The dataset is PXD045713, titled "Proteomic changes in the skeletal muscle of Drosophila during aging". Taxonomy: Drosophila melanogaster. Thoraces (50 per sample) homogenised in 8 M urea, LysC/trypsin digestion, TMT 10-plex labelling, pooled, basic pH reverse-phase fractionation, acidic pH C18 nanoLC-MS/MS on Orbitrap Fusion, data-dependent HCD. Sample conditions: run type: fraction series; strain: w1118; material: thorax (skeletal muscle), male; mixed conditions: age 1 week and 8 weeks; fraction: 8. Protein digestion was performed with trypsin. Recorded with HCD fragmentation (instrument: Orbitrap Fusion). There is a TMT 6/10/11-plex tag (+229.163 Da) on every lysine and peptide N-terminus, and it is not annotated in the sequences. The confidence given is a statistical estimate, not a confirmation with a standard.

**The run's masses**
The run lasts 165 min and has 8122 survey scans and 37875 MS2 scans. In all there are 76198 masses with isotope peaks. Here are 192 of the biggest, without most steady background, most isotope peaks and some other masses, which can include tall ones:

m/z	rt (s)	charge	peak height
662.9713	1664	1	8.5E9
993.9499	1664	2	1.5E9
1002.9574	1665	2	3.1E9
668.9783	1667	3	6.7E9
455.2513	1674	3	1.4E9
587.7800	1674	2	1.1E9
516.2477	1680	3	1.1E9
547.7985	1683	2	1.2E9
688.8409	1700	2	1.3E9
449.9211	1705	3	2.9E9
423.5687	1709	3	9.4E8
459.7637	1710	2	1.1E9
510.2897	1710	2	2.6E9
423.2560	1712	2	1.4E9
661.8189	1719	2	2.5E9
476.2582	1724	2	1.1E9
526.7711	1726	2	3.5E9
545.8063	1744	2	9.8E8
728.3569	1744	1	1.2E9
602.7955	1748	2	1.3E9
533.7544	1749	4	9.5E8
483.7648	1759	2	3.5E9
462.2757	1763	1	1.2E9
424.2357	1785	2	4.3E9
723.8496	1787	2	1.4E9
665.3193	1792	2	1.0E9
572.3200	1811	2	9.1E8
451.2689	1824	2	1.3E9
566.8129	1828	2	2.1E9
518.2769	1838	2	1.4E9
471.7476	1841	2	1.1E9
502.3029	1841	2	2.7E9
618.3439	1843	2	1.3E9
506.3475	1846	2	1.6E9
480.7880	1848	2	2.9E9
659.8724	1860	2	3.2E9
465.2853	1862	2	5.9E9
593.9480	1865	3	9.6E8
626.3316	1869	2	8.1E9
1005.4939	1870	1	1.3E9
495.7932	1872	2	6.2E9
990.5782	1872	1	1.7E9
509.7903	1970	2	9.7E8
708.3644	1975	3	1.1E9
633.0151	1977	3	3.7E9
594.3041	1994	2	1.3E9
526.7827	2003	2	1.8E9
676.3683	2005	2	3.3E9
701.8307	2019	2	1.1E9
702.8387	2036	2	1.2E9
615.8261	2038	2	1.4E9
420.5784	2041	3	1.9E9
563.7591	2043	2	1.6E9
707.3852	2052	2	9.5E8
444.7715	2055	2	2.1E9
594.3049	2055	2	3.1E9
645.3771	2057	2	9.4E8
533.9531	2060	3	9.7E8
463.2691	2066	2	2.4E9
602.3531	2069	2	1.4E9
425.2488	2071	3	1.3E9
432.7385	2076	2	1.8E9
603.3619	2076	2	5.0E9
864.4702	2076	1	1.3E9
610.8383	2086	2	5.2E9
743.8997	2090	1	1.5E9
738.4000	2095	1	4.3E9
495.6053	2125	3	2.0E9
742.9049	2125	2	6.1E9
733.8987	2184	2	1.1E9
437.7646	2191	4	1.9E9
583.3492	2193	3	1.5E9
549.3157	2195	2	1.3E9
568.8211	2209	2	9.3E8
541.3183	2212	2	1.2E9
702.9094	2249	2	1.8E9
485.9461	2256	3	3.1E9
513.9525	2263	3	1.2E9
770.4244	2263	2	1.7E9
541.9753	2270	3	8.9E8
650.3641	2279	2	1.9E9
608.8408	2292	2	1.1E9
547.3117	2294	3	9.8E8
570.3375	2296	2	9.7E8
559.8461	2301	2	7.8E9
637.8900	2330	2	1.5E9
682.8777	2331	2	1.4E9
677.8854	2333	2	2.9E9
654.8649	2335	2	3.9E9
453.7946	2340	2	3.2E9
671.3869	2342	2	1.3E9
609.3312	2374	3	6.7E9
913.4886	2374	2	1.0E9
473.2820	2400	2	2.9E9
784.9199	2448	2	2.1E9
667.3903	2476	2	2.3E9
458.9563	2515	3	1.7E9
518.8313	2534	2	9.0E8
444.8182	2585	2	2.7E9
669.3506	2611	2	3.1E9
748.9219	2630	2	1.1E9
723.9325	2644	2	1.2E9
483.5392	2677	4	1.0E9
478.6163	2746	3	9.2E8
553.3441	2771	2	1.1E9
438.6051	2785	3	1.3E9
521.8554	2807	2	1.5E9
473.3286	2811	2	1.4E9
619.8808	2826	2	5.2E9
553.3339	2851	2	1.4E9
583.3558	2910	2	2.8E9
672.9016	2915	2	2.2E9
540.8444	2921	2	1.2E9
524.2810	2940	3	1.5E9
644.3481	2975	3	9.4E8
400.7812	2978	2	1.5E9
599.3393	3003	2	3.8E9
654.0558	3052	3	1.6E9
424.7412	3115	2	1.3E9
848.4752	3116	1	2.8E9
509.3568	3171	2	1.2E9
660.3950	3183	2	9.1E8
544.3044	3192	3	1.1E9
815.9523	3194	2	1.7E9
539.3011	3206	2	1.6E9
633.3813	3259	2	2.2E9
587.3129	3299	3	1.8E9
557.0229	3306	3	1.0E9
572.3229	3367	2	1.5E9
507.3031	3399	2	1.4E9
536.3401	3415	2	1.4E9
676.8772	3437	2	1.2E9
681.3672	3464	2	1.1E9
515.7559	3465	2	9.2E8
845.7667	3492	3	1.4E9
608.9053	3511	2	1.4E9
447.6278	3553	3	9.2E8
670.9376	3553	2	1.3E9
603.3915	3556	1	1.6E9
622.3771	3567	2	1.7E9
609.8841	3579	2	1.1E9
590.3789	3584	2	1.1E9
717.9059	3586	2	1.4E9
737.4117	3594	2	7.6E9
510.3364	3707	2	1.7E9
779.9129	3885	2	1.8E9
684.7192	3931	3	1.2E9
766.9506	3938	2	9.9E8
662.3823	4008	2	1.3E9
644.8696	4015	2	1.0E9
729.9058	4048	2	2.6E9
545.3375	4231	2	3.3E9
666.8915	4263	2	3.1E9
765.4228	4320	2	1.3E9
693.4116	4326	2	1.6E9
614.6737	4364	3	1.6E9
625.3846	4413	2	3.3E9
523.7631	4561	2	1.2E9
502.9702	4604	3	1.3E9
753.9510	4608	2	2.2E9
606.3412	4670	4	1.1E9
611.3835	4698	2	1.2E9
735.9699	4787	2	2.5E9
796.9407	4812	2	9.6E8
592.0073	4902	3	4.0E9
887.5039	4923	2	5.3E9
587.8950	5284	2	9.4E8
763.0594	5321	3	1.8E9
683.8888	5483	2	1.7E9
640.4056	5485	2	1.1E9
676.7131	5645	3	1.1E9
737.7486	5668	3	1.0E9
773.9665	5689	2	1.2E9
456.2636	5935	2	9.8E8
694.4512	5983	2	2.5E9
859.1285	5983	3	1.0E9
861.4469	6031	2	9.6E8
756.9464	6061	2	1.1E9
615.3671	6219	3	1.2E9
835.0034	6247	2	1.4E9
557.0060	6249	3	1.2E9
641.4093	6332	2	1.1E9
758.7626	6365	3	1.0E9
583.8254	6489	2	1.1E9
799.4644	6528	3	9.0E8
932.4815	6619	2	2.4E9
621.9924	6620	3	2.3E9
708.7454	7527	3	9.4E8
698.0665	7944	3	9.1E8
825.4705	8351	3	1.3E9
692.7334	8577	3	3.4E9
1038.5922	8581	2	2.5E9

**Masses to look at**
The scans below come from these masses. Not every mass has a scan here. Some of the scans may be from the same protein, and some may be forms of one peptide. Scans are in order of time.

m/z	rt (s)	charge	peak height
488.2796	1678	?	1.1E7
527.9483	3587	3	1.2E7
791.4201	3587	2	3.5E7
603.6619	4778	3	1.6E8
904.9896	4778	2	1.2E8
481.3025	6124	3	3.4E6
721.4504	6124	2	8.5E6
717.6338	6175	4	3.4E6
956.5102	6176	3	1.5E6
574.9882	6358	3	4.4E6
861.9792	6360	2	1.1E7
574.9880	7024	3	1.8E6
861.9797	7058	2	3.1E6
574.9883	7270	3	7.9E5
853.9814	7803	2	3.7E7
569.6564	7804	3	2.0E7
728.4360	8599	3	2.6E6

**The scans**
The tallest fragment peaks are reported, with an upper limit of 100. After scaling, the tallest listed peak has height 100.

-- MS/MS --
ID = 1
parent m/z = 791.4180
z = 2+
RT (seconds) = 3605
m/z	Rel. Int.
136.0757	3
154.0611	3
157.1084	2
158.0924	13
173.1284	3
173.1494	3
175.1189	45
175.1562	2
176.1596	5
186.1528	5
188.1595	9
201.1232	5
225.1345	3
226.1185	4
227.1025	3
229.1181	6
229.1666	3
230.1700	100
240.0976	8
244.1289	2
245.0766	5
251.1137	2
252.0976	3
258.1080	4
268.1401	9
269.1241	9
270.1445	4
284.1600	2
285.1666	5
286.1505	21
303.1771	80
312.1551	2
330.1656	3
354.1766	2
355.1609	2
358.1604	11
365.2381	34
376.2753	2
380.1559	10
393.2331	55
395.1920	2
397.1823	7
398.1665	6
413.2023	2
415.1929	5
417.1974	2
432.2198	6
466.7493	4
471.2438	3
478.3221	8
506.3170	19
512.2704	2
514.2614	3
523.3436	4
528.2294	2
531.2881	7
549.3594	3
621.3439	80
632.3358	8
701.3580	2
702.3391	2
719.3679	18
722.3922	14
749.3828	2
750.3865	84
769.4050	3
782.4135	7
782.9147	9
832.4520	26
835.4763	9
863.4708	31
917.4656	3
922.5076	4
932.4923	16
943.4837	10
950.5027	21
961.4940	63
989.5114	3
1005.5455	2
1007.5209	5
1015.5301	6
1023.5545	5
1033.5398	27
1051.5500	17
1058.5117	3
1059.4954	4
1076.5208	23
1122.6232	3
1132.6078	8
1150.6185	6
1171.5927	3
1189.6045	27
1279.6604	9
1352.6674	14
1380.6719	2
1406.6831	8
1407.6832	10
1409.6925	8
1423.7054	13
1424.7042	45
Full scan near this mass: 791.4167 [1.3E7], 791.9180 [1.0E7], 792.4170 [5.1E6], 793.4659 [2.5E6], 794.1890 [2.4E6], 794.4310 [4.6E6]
Best candidate: YLDEISTVEQR - 99%
Marked peaks:
immonium Y	136.0757
y1-18	157.1084
y1-17	158.0924
internal IS-28	173.1284
y1	175.1189
internal IS	201.1232
internal LD	229.1181
tag ion	230.1700
internal EQ-18	240.0976
internal DE	245.0766
internal EQ	258.1080
y2-18	285.1666
y2-17	286.1505
y2	303.1771
internal EIS-18	312.1551
internal EIS	330.1656
internal LDE	358.1604
a1	365.2381
b1	393.2331
y3-17	415.1929
internal STVE	417.1974
y3	432.2198
internal LDEI	471.2438
a2	478.3221
b2	506.3170
y4-17	514.2614
y4	531.2881
b3	621.3439
y5	632.3358
y6-18	701.3580
y6-17	702.3391
y6	719.3679
a4	722.3922
b4	750.3865
p-18^2+	782.4135
p-18^2+ isotope	782.9147
y7	832.4520
a5	835.4763
b5	863.4708
a6	922.5076
b6-18	932.4923
y8-18	943.4837
b6	950.5027
y8	961.4940
a7	1023.5545
b7-18	1033.5398
b7	1051.5500
y9-18	1058.5117
y9-17	1059.4954
y9	1076.5208
a8	1122.6232
b8-18	1132.6078
b8	1150.6185
y10-18	1171.5927
y10	1189.6045
b9	1279.6604

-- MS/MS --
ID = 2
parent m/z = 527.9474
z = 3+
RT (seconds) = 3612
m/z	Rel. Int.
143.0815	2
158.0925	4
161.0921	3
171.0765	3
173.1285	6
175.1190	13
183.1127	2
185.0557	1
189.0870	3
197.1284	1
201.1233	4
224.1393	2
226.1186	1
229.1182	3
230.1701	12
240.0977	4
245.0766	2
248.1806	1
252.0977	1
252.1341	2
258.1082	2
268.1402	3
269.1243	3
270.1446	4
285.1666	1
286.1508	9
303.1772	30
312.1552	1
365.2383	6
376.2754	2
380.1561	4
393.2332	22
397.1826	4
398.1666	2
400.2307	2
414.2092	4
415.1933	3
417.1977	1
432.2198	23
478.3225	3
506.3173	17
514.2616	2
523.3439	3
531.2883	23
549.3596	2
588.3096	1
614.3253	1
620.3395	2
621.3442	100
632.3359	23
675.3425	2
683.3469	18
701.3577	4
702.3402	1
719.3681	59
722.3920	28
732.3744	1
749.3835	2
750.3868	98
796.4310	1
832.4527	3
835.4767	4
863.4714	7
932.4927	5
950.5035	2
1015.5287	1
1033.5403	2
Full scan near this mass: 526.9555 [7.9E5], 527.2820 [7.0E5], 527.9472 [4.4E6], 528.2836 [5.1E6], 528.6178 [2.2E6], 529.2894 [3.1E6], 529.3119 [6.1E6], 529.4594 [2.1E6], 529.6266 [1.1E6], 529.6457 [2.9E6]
Same neutral mass as scan 1, at another charge and at about the same time. Shared peaks include that scan's b6, y1, y2, y3, y4, y5, y6 and y7.
Best candidate: YLDEISTVEQR - 99%
Marked peaks:
y1-17	158.0925
internal ST-28	161.0921
internal ST-18	171.0765
internal IS-28	173.1285
y1	175.1190
internal IS-18	183.1127
internal ST	189.0870
internal IS	201.1233
internal LD	229.1182
tag ion	230.1701
internal EQ-18	240.0977
internal DE	245.0766
internal EQ	258.1082
y2-18	285.1666
y2-17	286.1508
y2	303.1772
a1	365.2383
b1	393.2332
y3-18	414.2092
y3-17	415.1933
internal STVE	417.1977
y3	432.2198
a2	478.3225
b2	506.3173
y4-17	514.2616
y4	531.2883
y5-18	614.3253
b3	621.3442
y5	632.3359
y6-18	701.3577
y6-17	702.3402
y6	719.3681
a4	722.3920
b4-18	732.3744
b4	750.3868
y7	832.4527
a5	835.4767
b5	863.4714
b6-18	932.4927
b6	950.5035
b7-18	1033.5403

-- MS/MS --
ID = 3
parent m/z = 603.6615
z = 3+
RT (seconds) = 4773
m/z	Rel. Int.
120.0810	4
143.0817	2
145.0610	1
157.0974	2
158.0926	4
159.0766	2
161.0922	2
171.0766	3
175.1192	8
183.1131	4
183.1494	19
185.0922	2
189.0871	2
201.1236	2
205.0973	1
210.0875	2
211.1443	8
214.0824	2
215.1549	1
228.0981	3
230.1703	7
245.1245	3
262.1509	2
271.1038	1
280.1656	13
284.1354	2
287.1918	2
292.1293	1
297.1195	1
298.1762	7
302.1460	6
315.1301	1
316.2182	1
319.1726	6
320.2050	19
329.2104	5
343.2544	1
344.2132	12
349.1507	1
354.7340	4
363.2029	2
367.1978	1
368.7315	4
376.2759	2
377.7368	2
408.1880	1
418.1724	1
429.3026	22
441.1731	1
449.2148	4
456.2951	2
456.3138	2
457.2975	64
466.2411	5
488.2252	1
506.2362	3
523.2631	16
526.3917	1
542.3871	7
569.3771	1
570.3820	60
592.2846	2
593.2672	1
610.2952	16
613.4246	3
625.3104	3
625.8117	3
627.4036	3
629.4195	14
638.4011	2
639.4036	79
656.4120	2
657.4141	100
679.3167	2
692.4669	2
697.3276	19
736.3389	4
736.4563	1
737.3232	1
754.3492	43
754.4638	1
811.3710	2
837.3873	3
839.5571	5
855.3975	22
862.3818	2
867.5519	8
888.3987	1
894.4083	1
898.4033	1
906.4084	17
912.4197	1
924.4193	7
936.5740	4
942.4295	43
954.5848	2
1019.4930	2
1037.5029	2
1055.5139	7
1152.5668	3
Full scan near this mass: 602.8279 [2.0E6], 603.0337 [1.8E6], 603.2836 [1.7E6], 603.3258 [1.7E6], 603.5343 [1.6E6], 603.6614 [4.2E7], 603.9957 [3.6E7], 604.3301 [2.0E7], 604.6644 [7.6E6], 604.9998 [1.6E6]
Best candidate: GGILSPLSTGSSGFGSR - 99%
Marked peaks:
immonium F	120.0810
internal GS	145.0610
internal SP-28	157.0974
y1-17	158.0926
internal TG	159.0766
internal ST-28	161.0922
internal ST-18	171.0766
y1	175.1192
internal LS-18	183.1131
internal PL-28	183.1494
internal SP	185.0922
internal ST	189.0871
internal LS	201.1236
internal GF	205.0973
internal PL	211.1443
tag ion	230.1703
y2-17	245.1245
y2	262.1509
internal LSP-18	280.1656
b1	287.1918
internal SGF	292.1293
internal LSP	298.1762
y3-17	302.1460
a2	316.2182
y3	319.1726
b2	344.2132
internal SGFG	349.1507
a3	429.3026
y4-17	449.2148
b3	457.2975
y4	466.2411
y5-17	506.2362
y5	523.2631
a4	542.3871
b4	570.3820
y6-18	592.2846
y6-17	593.2672
y6	610.2952
a5	629.4195
b5-18	639.4036
b5	657.4141
y7-18	679.3167
y7	697.3276
y8-18	736.3389
b6-18	736.4563
y8-17	737.3232
y8	754.3492
b6	754.4638
y9-18	837.3873
a7	839.5571
y9	855.3975
b7	867.5519
y10-18	924.4193
b8-18	936.5740
y10	942.4295
b8	954.5848
y11-18	1037.5029
y11	1055.5139
y12	1152.5668

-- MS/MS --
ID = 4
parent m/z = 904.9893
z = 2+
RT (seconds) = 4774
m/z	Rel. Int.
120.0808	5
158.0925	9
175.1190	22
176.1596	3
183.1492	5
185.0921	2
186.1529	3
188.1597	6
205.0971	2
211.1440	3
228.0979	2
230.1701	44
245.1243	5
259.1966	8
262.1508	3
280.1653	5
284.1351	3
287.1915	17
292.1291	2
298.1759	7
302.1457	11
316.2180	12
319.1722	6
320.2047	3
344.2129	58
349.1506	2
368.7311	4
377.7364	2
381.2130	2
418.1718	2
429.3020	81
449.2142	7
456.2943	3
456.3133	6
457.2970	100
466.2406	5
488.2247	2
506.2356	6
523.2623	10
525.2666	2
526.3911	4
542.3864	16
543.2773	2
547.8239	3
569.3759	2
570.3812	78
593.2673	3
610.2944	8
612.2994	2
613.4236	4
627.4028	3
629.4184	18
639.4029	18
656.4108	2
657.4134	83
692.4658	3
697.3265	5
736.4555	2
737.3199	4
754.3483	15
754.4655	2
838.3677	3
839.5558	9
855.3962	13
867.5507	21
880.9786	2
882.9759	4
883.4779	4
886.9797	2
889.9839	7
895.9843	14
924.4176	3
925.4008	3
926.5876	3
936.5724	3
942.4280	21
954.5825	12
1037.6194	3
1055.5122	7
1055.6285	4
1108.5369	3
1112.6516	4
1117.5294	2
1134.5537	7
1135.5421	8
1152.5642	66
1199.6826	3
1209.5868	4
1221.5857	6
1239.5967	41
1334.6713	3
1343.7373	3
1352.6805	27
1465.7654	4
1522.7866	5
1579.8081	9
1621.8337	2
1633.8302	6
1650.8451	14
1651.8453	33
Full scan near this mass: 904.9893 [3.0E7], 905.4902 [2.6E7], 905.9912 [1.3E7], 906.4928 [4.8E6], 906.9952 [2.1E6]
The same neutral mass as scan 3, at another charge and at about the same time. Shared peaks include that scan's y5, y6, y7, y8, y9, y10, y11 and y12.
Best candidate: GGILSPLSTGSSGFGSR - 99%
Marked peaks:
immonium F	120.0808
y1-17	158.0925
y1	175.1190
internal PL-28	183.1492
internal SP	185.0921
internal GF	205.0971
internal PL	211.1440
tag ion	230.1701
y2-17	245.1243
a1	259.1966
y2	262.1508
internal LSP-18	280.1653
b1	287.1915
internal SGF	292.1291
internal LSP	298.1759
y3-17	302.1457
a2	316.2180
y3	319.1722
b2	344.2129
internal SGFG	349.1506
a3	429.3020
y4-17	449.2142
b3	457.2970
y4	466.2406
y5-17	506.2356
y5	523.2623
a4	542.3864
internal PLSTGS	543.2773
b4	570.3812
y6-17	593.2673
y6	610.2944
a5	629.4184
b5-18	639.4029
b5	657.4134
y7	697.3265
b6-18	736.4555
y8-17	737.3199
y8	754.3483
b6	754.4655
y9-17	838.3677
a7	839.5558
y9	855.3962
b7	867.5507
p-18^2+	895.9843
y10-18	924.4176
y10-17	925.4008
a8	926.5876
b8-18	936.5724
y10	942.4280
b8	954.5825
b9-18	1037.6194
y11	1055.5122
b9	1055.6285
b10	1112.6516
y12-18	1134.5537
y12-17	1135.5421
y12	1152.5642
b11	1199.6826
y13-18	1221.5857
y13	1239.5967
y14-18	1334.6713
b13	1343.7373
y14	1352.6805
y15	1465.7654
y16	1522.7866

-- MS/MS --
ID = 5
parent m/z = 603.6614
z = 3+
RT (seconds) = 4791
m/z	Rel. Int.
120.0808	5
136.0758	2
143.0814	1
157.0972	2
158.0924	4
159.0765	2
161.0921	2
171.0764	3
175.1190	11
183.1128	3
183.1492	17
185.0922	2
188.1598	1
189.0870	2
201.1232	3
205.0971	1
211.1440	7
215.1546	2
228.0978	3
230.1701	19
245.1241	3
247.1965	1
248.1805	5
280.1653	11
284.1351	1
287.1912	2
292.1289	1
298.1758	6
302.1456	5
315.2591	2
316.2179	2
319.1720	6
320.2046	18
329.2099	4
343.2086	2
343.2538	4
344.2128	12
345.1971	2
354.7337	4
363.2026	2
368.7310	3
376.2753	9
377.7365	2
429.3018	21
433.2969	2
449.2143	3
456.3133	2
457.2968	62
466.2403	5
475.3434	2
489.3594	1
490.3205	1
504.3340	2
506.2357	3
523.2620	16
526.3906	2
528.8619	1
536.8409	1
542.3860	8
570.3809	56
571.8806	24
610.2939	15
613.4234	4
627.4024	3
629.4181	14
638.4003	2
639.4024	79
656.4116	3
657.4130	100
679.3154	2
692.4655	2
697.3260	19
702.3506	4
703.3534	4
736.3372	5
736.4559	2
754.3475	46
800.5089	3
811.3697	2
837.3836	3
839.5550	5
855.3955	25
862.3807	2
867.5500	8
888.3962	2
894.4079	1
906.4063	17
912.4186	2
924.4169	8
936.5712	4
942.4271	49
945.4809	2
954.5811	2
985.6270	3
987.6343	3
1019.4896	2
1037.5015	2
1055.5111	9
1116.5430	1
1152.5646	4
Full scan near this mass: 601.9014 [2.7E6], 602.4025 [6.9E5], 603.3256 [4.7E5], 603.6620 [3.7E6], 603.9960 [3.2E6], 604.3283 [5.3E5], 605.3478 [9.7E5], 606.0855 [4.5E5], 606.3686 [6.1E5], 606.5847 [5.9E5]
The same precursor as scan 3 and at about the same time. Recurring here: that scan's y5, y6, y7, y8, y9, y10, y11 and y12.
Best candidate: GGILSPLSTGSSGFGSR - 99%
Marked peaks:
immonium F	120.0808
internal SP-28	157.0972
y1-17	158.0924
internal TG	159.0765
internal ST-28	161.0921
internal ST-18	171.0764
y1	175.1190
internal LS-18	183.1128
internal PL-28	183.1492
internal SP	185.0922
internal ST	189.0870
internal LS	201.1232
internal GF	205.0971
internal PL	211.1440
tag ion	230.1701
y2-17	245.1241
internal LSP-18	280.1653
b1	287.1912
internal SGF	292.1289
internal LSP	298.1758
y3-17	302.1456
a2	316.2179
y3	319.1720
b2	344.2128
a3	429.3018
y4-17	449.2143
b3	457.2968
y4	466.2403
y5-17	506.2357
y5	523.2620
a4	542.3860
b4	570.3809
y6	610.2939
a5	629.4181
b5-18	639.4024
b5	657.4130
y7-18	679.3154
y7	697.3260
y8-18	736.3372
b6-18	736.4559
y8	754.3475
y9-18	837.3836
a7	839.5550
y9	855.3955
b7	867.5500
y10-18	924.4169
b8-18	936.5712
y10	942.4271
b8	954.5811
y11-18	1037.5015
y11	1055.5111
y12	1152.5646

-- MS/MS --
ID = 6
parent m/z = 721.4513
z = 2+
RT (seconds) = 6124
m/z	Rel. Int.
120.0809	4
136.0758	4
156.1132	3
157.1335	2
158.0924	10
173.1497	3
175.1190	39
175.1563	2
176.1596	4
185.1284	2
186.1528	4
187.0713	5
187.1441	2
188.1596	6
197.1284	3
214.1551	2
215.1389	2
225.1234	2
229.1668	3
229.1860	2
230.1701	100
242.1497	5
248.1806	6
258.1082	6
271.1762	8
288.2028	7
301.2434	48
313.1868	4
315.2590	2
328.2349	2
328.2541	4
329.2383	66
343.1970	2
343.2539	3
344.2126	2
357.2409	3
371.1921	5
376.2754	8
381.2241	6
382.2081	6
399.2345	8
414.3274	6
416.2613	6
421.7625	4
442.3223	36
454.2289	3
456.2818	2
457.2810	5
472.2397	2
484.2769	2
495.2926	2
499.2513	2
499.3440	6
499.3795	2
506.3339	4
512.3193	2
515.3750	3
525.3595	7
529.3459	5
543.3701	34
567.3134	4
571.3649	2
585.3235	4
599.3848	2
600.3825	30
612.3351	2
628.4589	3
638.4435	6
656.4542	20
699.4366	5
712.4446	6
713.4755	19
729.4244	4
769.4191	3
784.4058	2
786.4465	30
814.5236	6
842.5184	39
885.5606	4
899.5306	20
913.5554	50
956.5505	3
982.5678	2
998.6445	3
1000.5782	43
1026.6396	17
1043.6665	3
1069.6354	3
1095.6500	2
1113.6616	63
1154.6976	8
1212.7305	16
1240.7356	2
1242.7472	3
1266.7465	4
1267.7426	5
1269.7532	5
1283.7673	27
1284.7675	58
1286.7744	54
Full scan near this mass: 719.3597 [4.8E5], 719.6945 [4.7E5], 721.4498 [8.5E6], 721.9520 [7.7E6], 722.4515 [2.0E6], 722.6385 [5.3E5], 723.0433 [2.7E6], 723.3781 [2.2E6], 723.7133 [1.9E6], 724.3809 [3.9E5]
Best candidate: VLTIGEAIQLR - 99%
Marked peaks:
internal AI-28	157.1335
y1-17	158.0924
y1	175.1190
internal AI	185.1284
internal GE	187.0713
internal LT-28	187.1441
internal LT-18	197.1284
internal IQ-28	214.1551
internal LT	215.1389
tag ion	230.1701
internal IQ	242.1497
internal GEA	258.1082
y2-17	271.1762
y2	288.2028
a1	301.2434
internal AIQ	313.1868
b1	329.2383
internal IGEA	371.1921
y3-17	399.2345
a2	414.3274
y3	416.2613
b2	442.3223
y4-17	512.3193
a3	515.3750
b3-18	525.3595
y4	529.3459
b3	543.3701
y5	600.3825
a4	628.4589
b4-18	638.4435
b4	656.4542
p-18^2+	712.4446
b5	713.4755
y6	729.4244
y7-17	769.4191
y7	786.4465
a6	814.5236
b6	842.5184
a7	885.5606
y8	899.5306
b7	913.5554
y9-18	982.5678
a8	998.6445
y9	1000.5782
b8	1026.6396
y10-18	1095.6500
y10	1113.6616
b9	1154.6976

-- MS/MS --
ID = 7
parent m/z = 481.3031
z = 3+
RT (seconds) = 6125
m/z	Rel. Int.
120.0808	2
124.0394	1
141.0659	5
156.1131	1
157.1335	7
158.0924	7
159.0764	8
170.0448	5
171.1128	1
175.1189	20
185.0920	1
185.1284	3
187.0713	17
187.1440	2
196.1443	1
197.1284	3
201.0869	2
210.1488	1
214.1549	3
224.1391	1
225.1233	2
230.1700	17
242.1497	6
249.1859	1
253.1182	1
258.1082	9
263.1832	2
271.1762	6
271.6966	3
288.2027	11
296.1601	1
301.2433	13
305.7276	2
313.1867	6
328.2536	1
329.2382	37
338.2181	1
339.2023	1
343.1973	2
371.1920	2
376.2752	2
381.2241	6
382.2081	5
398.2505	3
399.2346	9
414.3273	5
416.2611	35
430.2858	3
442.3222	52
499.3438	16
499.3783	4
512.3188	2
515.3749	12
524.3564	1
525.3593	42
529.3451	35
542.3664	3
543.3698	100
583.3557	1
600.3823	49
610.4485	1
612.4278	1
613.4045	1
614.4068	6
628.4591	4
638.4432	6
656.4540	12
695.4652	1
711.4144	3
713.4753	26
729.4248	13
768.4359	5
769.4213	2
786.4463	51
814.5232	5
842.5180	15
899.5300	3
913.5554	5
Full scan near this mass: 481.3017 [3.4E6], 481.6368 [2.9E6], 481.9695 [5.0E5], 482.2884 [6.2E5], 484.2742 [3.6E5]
Same neutral mass as scan 6, in a different charge state and at about the same time. The peaks in common include that scan's y1, y2, y3, y4, y5, y6, y7 and y8.
Best candidate: VLTIGEAIQLR - 99%
Marked peaks:
internal AI-28	157.1335
y1-17	158.0924
internal GE-28	159.0764
internal IG	171.1128
y1	175.1189
internal AI	185.1284
internal GE	187.0713
internal EA	201.0869
internal IQ-28	214.1549
tag ion	230.1700
internal IQ	242.1497
internal GEA	258.1082
y2-17	271.1762
y2	288.2027
a1	301.2433
internal AIQ	313.1867
b1	329.2382
internal IGEA	371.1920
y3-18	398.2505
y3-17	399.2346
a2	414.3273
y3	416.2611
b2	442.3222
y4-17	512.3188
a3	515.3749
b3-18	525.3593
y4	529.3451
b3	543.3698
y5-17	583.3557
y5	600.3823
a4	628.4591
b4-18	638.4432
b4	656.4540
b5-18	695.4652
y6-18	711.4144
b5	713.4753
y6	729.4248
y7-18	768.4359
y7-17	769.4213
y7	786.4463
a6	814.5232
b6	842.5180
y8	899.5300
b7	913.5554

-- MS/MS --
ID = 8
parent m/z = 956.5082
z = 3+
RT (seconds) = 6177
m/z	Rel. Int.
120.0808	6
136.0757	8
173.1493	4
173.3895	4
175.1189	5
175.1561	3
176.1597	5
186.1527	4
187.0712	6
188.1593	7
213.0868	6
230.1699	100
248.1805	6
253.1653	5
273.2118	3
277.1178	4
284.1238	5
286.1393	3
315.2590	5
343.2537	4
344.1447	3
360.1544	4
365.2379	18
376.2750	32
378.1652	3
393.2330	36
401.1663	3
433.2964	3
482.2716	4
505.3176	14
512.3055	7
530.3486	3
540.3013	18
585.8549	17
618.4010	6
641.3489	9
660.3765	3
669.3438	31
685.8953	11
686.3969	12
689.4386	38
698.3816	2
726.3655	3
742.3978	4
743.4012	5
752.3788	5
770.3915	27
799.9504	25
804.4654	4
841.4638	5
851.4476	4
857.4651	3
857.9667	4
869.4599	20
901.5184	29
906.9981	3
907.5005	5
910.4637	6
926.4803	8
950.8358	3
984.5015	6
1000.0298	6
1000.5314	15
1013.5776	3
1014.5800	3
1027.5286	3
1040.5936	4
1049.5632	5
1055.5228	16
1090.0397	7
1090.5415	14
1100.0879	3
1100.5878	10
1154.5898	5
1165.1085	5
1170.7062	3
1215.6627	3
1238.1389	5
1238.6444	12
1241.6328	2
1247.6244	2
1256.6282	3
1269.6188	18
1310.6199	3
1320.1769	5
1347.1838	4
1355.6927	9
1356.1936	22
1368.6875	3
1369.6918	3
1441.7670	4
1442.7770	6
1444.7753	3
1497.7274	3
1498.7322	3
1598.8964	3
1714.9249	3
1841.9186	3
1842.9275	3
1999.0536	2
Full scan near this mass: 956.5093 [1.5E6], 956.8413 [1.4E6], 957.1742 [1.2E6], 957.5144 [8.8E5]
Best candidate: YFETVGEVDVEAELRPDAIEK - 99%
Marked peaks:
immonium F	120.0808
immonium Y	136.0757
internal GE	187.0712
internal PD	213.0868
tag ion	230.1699
y2^2+	253.1653
internal FE	277.1178
internal PDA	284.1238
internal VGE	286.1393
internal EVD	344.1447
internal FET-18	360.1544
a1	365.2379
y1	376.2750
internal FET	378.1652
b1	393.2330
internal GEVD	401.1663
internal LRPD	482.2716
y2	505.3176
a2	512.3055
b2	540.3013
y8^2+	585.8549
y3	618.4010
a3	641.3489
b3	669.3438
y10^2+	685.8953
y10^2+ isotope	686.3969
y4	689.4386
a4	742.3978
b4-18	752.3788
b4	770.3915
y12^2+	799.9504
y5	804.4654
a5	841.4638
b5-18	851.4476
y13^2+	857.4651
y13^2+ isotope	857.9667
b5	869.4599
y6	901.5184
y14^2+	906.9981
y14^2+ isotope	907.5005
b6	926.4803
p-17^3+	950.8358
y16^2+	1000.0298
y16^2+ isotope	1000.5314
a7	1027.5286
y7-17	1040.5936
y17^2+	1049.5632
b7	1055.5228
b17^2+	1090.0397
b17^2+ isotope	1090.5415
y18^2+	1100.0879
b8	1154.5898
y8	1170.7062
y20^2+	1238.1389
y20^2+ isotope	1238.6444
b9	1269.6188
b10	1368.6875
b10 isotope	1369.6918
b11	1497.7274
b11 isotope	1498.7322
y12	1598.8964
y16	1999.0536

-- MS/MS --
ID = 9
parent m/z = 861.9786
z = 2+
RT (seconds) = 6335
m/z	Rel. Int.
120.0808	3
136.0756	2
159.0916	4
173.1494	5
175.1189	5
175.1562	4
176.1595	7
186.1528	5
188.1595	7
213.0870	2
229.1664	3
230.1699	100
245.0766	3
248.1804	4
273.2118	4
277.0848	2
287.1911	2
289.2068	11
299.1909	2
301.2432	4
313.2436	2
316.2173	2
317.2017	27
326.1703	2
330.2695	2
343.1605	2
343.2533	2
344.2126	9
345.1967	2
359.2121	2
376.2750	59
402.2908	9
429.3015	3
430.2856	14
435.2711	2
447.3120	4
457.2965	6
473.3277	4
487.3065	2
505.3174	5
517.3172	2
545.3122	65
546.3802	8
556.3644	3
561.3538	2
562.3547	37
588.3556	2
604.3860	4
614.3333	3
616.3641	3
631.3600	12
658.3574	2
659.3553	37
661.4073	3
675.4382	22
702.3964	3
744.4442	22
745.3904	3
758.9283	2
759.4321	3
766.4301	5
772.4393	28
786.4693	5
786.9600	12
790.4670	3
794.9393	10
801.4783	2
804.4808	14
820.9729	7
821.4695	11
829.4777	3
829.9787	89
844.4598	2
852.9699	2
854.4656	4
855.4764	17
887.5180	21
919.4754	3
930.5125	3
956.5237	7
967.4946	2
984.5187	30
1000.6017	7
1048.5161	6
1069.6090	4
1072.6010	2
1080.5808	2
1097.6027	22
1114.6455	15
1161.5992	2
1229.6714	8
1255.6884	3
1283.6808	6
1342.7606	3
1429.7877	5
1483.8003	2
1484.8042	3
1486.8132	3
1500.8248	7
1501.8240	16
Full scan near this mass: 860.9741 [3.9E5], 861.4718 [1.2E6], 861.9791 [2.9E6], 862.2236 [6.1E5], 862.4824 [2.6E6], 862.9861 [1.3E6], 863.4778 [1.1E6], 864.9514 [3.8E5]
Best candidate: SLDNLM[+15.9949]ELWK - 99%
Marked peaks:
immonium W	159.0916
tag ion	230.1699
a1	289.2068
b1	317.2017
internal LDN	343.1605
y1	376.2750
a2	402.2908
b2	430.2856
a3	517.3172
b3	545.3122
y2	562.3547
a4	631.3600
b4	659.3553
y3	675.4382
a5	744.4442
b5	772.4393
y4-18	786.4693
y4	804.4808
p-64^2+	829.9787
p-18^2+	852.9699
b6-64	855.4764
y5-64	887.5180
b6	919.4754
b7-64	984.5187
y6-64	1000.6017
b7	1048.5161
b8-64	1097.6027
y7-64	1114.6455
b8	1161.5992
y8-64	1229.6714
b9-64	1283.6808
y9-64	1342.7606

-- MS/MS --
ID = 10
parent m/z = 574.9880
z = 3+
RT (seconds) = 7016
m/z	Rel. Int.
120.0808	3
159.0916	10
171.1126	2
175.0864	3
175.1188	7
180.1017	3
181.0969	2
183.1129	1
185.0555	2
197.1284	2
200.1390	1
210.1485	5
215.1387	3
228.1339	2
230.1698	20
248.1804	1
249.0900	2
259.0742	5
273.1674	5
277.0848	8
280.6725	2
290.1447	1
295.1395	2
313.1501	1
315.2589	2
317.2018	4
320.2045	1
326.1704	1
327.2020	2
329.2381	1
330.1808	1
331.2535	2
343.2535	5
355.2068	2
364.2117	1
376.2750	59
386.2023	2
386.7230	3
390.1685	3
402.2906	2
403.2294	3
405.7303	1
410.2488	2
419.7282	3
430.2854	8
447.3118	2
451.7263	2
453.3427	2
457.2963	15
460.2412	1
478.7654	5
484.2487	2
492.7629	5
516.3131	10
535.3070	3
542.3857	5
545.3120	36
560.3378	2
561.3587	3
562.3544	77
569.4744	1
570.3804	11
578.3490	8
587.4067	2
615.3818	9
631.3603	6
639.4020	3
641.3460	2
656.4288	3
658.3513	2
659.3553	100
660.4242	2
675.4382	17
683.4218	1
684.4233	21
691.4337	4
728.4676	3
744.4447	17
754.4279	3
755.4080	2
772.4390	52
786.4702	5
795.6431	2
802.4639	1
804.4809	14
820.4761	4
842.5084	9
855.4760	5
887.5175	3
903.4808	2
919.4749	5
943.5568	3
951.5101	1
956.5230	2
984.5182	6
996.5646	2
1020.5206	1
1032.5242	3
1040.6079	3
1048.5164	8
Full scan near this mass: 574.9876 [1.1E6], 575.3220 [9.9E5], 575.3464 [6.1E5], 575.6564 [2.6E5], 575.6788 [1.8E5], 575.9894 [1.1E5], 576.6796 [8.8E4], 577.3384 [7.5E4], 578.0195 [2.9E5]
The same neutral mass as scan 9, at another charge, but 11 min later. The peaks in common include that scan's b4, b5, b6, b7, y1, y2, y3 and y4.
Best candidate: SLDNLM[+15.9949]ELWK - 99%
Marked peaks:
immonium W	159.0916
internal NL-28	200.1390
internal NL	228.1339
tag ion	230.1698
internal M[+15.9949]E-28	249.0900
internal M[+15.9949]E-18	259.0742
y2-17^2+	273.1674
internal M[+15.9949]E	277.0848
b1	317.2018
y1	376.2750
internal LM[+15.9949]E	390.1685
a2	402.2906
b2	430.2854
b3	545.3120
y2	562.3544
a4	631.3603
b4-18	641.3460
b4	659.3553
y3	675.4382
a5	744.4447
b5-18	754.4279
b5-17	755.4080
b5	772.4390
y4-18	786.4702
y4	804.4809
b6-64	855.4760
y5-64	887.5175
b6	919.4749
y5	951.5101
b7-64	984.5182
a7	1020.5206
b7	1048.5164

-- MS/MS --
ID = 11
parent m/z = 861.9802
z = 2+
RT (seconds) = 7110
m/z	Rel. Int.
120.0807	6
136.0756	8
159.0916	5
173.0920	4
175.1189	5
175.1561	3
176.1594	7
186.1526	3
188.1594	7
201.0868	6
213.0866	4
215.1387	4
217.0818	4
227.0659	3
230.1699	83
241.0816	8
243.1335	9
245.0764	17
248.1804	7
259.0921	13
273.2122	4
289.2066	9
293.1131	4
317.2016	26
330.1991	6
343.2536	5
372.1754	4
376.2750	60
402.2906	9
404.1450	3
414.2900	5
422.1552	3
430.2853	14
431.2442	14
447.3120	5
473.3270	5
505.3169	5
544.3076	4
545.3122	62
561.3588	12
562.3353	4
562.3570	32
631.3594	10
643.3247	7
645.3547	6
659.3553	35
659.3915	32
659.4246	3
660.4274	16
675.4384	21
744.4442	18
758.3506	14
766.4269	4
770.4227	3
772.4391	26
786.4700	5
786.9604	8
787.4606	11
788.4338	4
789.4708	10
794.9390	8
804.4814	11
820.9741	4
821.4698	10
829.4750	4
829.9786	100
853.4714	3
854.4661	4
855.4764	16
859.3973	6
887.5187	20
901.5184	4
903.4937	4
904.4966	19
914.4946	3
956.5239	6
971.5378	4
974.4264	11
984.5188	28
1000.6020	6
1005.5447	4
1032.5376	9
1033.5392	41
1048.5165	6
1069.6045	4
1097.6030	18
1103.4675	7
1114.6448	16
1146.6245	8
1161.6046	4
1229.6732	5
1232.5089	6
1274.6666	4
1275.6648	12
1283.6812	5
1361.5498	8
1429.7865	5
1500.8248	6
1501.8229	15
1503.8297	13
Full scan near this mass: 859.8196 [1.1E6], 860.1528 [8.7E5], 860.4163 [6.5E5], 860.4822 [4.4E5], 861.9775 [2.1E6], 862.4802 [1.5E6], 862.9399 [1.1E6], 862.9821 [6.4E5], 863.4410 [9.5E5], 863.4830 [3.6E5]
The same precursor as scan 9, but 13 min later. Shared peaks include that scan's b4, b5, b7, b8, y1, y2, y3 and y4.
Best candidate: SLDNLM[+15.9949]ELWK - 99%
Marked peaks:
immonium W	159.0916
tag ion	230.1699
a1	289.2066
b1	317.2016
y1	376.2750
a2	402.2906
b2	430.2853
b3	545.3122
y2	562.3570
a4	631.3594
b4	659.3553
y3	675.4384
a5	744.4442
b5	772.4391
y4-18	786.4700
y4-17	787.4606
y4	804.4814
p-64^2+	829.9786
p-17^2+	853.4714
b6-64	855.4764
y5-64	887.5187
b7-64	984.5188
y6-64	1000.6020
b7	1048.5165
b8-64	1097.6030
y7-64	1114.6448
b8	1161.6046
y8-64	1229.6732
y8-18	1275.6648
b9-64	1283.6812

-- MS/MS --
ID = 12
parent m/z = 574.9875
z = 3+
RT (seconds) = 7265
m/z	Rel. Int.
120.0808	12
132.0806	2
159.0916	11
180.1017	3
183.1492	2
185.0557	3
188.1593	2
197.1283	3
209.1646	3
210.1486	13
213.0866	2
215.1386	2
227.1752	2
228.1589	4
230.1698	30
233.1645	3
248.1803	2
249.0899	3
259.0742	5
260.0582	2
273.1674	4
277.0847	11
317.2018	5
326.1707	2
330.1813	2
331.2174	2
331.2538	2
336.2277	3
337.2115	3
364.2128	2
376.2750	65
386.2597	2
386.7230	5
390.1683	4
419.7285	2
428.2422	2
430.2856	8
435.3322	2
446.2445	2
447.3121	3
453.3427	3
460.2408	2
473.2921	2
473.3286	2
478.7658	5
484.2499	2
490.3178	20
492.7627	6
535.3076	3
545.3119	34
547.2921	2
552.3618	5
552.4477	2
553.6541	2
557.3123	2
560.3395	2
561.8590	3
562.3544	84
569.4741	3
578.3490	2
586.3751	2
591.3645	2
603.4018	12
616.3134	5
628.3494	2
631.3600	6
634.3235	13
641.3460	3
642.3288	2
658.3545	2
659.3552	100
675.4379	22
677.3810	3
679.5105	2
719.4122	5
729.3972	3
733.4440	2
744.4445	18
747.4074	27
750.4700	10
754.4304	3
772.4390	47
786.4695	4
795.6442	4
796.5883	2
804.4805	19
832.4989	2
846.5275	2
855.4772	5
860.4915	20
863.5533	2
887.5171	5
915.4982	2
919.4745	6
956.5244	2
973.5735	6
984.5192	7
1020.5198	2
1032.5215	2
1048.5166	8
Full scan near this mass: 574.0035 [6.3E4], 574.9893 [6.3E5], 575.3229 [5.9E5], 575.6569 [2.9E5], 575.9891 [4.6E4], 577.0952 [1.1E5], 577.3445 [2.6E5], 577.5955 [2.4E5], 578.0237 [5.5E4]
The same precursor as scan 10, but 4 min later. The peaks in common include that scan's b4, b5, b6, b7, y1, y2, y3 and y4.
Best candidate: SLDNLM[+15.9949]ELWK - 99%
Marked peaks:
immonium W	159.0916
tag ion	230.1698
internal M[+15.9949]E-28	249.0899
internal M[+15.9949]E-18	259.0742
y2-17^2+	273.1674
internal M[+15.9949]E	277.0847
b1	317.2018
y1	376.2750
internal LM[+15.9949]E	390.1683
b2	430.2856
b3	545.3119
p-64^3+	553.6541
y2	562.3544
a4	631.3600
b4-18	641.3460
b4-17	642.3288
b4	659.3552
y3	675.4379
a5	744.4445
b5-18	754.4304
b5	772.4390
y4-18	786.4695
y4	804.4805
b6-64	855.4772
y5-64	887.5171
b6	919.4745
b7-64	984.5192
a7	1020.5198
b7	1048.5166

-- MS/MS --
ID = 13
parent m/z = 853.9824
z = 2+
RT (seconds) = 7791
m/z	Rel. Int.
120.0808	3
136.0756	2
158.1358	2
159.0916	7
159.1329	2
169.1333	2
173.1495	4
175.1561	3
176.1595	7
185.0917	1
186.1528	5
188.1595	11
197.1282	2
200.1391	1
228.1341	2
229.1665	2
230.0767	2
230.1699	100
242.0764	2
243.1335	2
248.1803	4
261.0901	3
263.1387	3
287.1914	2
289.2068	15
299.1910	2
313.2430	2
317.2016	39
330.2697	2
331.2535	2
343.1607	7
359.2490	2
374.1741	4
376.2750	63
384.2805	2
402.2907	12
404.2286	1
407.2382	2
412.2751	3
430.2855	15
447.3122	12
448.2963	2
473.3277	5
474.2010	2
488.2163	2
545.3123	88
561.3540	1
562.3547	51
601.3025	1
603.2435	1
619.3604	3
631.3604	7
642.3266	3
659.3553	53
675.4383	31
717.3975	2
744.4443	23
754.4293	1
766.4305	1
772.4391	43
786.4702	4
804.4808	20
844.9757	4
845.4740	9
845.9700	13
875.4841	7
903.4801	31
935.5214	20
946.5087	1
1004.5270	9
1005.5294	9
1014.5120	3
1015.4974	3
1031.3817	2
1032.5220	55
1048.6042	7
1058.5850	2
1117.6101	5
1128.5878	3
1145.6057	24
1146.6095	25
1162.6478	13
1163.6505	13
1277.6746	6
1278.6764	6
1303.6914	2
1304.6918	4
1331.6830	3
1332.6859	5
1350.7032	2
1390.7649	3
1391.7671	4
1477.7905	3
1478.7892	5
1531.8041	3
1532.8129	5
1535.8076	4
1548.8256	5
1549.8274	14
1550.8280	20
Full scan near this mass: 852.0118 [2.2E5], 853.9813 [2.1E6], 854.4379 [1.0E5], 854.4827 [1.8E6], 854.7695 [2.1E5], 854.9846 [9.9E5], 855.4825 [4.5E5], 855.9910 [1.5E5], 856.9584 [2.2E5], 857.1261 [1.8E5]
Relative to scan 12, this peptide measures about 15.99 Da lighter. Recurring here: scan 12's b2, b3, b4, b5, y1, y2, y3 and y4. Moved by the same mass: scan 12's b6 to 903.4801, b7 to 1032.5220.
Best candidate: SLDNLMELWK - 99%
Marked peaks:
immonium W	159.0916
internal NL-28	200.1391
internal NL	228.1341
internal DN	230.0767
tag ion	230.1699
internal EL	243.1335
internal ME	261.0901
a1	289.2068
b1	317.2016
internal LDN	343.1607
y1-17	359.2490
internal LME	374.1741
y1	376.2750
a2	402.2907
b2-18	412.2751
b2	430.2855
internal DNLM	474.2010
internal NLME	488.2163
b3	545.3123
y2	562.3547
a4	631.3604
b4-17	642.3266
b4	659.3553
y3	675.4383
a5	744.4443
b5-18	754.4293
b5	772.4391
y4-18	786.4702
y4	804.4808
p-18^2+	844.9757
p-17^2+	845.4740
p-17^2+ isotope	845.9700
a6	875.4841
b6	903.4801
y5	935.5214
a7	1004.5270
a7 isotope	1005.5294
b7-18	1014.5120
b7-17	1015.4974
b7	1032.5220
y6	1048.6042
a8	1117.6101
b8-17	1128.5878
b8	1145.6057
b8 isotope	1146.6095
y7	1162.6478
y7 isotope	1163.6505
y8	1277.6746
y8 isotope	1278.6764
a9	1303.6914
b9	1331.6830
b9 isotope	1332.6859
y9	1390.7649
y9 isotope	1391.7671

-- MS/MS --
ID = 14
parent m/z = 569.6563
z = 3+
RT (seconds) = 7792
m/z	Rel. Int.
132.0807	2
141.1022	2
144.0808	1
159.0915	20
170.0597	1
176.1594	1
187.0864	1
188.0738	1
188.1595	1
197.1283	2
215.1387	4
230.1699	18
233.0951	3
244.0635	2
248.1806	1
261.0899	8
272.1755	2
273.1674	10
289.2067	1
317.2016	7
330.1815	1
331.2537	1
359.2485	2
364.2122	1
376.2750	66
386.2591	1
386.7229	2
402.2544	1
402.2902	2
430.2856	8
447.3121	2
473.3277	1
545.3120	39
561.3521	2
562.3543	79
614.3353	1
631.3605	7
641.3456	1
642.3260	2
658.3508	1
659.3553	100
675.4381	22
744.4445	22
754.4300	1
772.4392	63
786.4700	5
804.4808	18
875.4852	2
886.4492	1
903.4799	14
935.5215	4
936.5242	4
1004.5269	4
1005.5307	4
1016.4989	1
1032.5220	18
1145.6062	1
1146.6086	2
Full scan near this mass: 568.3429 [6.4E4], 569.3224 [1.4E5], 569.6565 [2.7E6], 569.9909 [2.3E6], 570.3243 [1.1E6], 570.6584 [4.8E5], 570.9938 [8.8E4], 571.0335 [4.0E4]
Same neutral mass as scan 13, in a different charge state and at about the same time. The peaks in common include scan 13's b6, b7, b8, y1, y2, y3, y4 and y5.
Best candidate: SLDNLMELWK - 99%
Marked peaks:
immonium W	159.0915
tag ion	230.1699
internal ME-28	233.0951
internal ME	261.0899
y2-17^2+	273.1674
a1	289.2067
b1	317.2016
y1-17	359.2485
y1	376.2750
a2	402.2902
b2	430.2856
b3	545.3120
y2	562.3543
a4	631.3605
b4-18	641.3456
b4-17	642.3260
b4	659.3553
y3	675.4381
a5	744.4445
b5-18	754.4300
b5	772.4392
y4-18	786.4700
y4	804.4808
a6	875.4852
b6-17	886.4492
b6	903.4799
y5	935.5215
y5 isotope	936.5242
a7	1004.5269
a7 isotope	1005.5307
b7	1032.5220
b8	1145.6062

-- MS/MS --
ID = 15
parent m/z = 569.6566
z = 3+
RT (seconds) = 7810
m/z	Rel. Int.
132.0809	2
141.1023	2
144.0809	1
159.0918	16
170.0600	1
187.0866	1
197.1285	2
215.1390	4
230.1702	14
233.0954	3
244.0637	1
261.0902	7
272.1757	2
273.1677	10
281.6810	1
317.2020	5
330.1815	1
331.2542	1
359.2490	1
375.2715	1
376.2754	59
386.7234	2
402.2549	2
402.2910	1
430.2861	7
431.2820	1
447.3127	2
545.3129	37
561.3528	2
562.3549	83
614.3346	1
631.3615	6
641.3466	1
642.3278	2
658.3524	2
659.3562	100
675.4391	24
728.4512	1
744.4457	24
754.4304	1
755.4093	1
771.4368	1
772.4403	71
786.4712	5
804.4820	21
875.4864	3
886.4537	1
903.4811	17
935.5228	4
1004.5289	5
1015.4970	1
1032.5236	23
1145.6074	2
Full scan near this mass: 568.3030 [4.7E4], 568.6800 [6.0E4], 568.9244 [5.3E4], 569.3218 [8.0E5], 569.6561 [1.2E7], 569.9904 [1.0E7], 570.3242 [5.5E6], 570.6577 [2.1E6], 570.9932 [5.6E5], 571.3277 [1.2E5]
Same precursor as scan 14 and at about the same time. Shared peaks include scan 14's b6, b7, b8, y1, y2, y3, y4 and y5.
Best candidate: SLDNLMELWK - 99%
Marked peaks:
immonium W	159.0918
tag ion	230.1702
internal ME-28	233.0954
internal ME	261.0902
y2-17^2+	273.1677
y2^2+	281.6810
b1	317.2020
y1-17	359.2490
y1	376.2754
a2	402.2910
b2	430.2861
b3	545.3129
y2	562.3549
a4	631.3615
b4-18	641.3466
b4-17	642.3278
b4	659.3562
y3	675.4391
a5	744.4457
b5-18	754.4304
b5-17	755.4093
b5	772.4403
y4-18	786.4712
y4	804.4820
a6	875.4864
b6-17	886.4537
b6	903.4811
y5	935.5228
a7	1004.5289
b7-17	1015.4970
b7	1032.5236
b8	1145.6074

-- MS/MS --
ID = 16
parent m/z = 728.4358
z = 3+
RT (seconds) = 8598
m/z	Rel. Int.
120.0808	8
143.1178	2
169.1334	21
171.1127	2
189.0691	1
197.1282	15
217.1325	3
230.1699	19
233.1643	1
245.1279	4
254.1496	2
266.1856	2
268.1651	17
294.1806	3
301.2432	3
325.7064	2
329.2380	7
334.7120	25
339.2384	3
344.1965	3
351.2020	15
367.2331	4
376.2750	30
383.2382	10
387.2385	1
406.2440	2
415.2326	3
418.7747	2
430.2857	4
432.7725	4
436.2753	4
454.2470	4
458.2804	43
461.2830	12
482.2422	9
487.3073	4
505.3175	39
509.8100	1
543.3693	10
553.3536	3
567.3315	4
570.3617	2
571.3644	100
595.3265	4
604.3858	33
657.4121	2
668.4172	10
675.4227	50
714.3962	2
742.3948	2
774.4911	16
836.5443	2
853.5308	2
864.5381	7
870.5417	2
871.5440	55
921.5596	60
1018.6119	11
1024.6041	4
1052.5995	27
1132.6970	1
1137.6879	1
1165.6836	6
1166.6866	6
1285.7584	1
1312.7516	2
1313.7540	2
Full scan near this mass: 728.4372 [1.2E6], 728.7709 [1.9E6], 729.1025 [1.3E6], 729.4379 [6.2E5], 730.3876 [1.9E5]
Best candidate: VEIPPVGMIFPVAVEK - 99%
Marked peaks:
immonium F	120.0808
internal VA-28	143.1178
internal PV-28	169.1334
internal VA	171.1127
internal GM	189.0691
internal PV	197.1282
internal FP-28	217.1325
tag ion	230.1699
internal FP	245.1279
internal PVG	254.1496
internal PVA	268.1651
y3-17^2+	294.1806
a1	301.2432
b1	329.2380
internal FPV	344.1965
internal PPVG	351.2020
internal PVAV	367.2331
y1	376.2750
internal FPVA	415.2326
a2	430.2857
y6^2+	436.2753
b2	458.2804
internal PPVGM	482.2422
y2-18	487.3073
y2	505.3175
y7^2+	509.8100
a3	543.3693
b3-18	553.3536
b3	571.3644
internal PPVGMI	595.3265
y3	604.3858
y4-18	657.4121
b4	668.4172
y4	675.4227
y5	774.4911
a6	836.5443
y6-18	853.5308
b6	864.5381
y6	871.5440
b7	921.5596
y7	1018.6119
a8	1024.6041
b8	1052.5995
a9	1137.6879
b9	1165.6836
b9 isotope	1166.6866
b10	1312.7516
b10 isotope	1313.7540

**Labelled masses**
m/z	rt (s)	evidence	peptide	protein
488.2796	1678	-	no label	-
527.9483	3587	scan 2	YLDEISTVEQR	shot
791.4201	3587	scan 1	YLDEISTVEQR	shot
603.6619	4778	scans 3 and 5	GGILSPLSTGSSGFGSR	shot
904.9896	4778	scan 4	GGILSPLSTGSSGFGSR	shot
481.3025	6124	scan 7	VLTIGEAIQLR	shot
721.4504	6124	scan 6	VLTIGEAIQLR	shot
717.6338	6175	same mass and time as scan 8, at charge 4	YFETVGEVDVEAELRPDAIEK	shot
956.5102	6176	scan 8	YFETVGEVDVEAELRPDAIEK	shot
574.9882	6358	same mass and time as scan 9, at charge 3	SLDNLM[+15.9949]ELWK	shot
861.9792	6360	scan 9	SLDNLM[+15.9949]ELWK	shot
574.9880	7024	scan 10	SLDNLM[+15.9949]ELWK	shot
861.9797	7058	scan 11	SLDNLM[+15.9949]ELWK	shot
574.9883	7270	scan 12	SLDNLM[+15.9949]ELWK	shot
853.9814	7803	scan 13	SLDNLMELWK	shot
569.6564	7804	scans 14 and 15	SLDNLMELWK	shot
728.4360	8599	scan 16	VEIPPVGMIFPVAVEK	shot

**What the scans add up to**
- Scans 1, 2, 3, 4, 5, 6, 7, 8, 9, 10, 11, 12, 13, 14, 15 and 16: 6 peptides of Short stop, isoform H (shot, A1Z9J3). These scans cover residues 412-432, 1121-1130, 1509-1519, 2640-2655, 5419-5429 and 5627-5643 of its 8805 residues.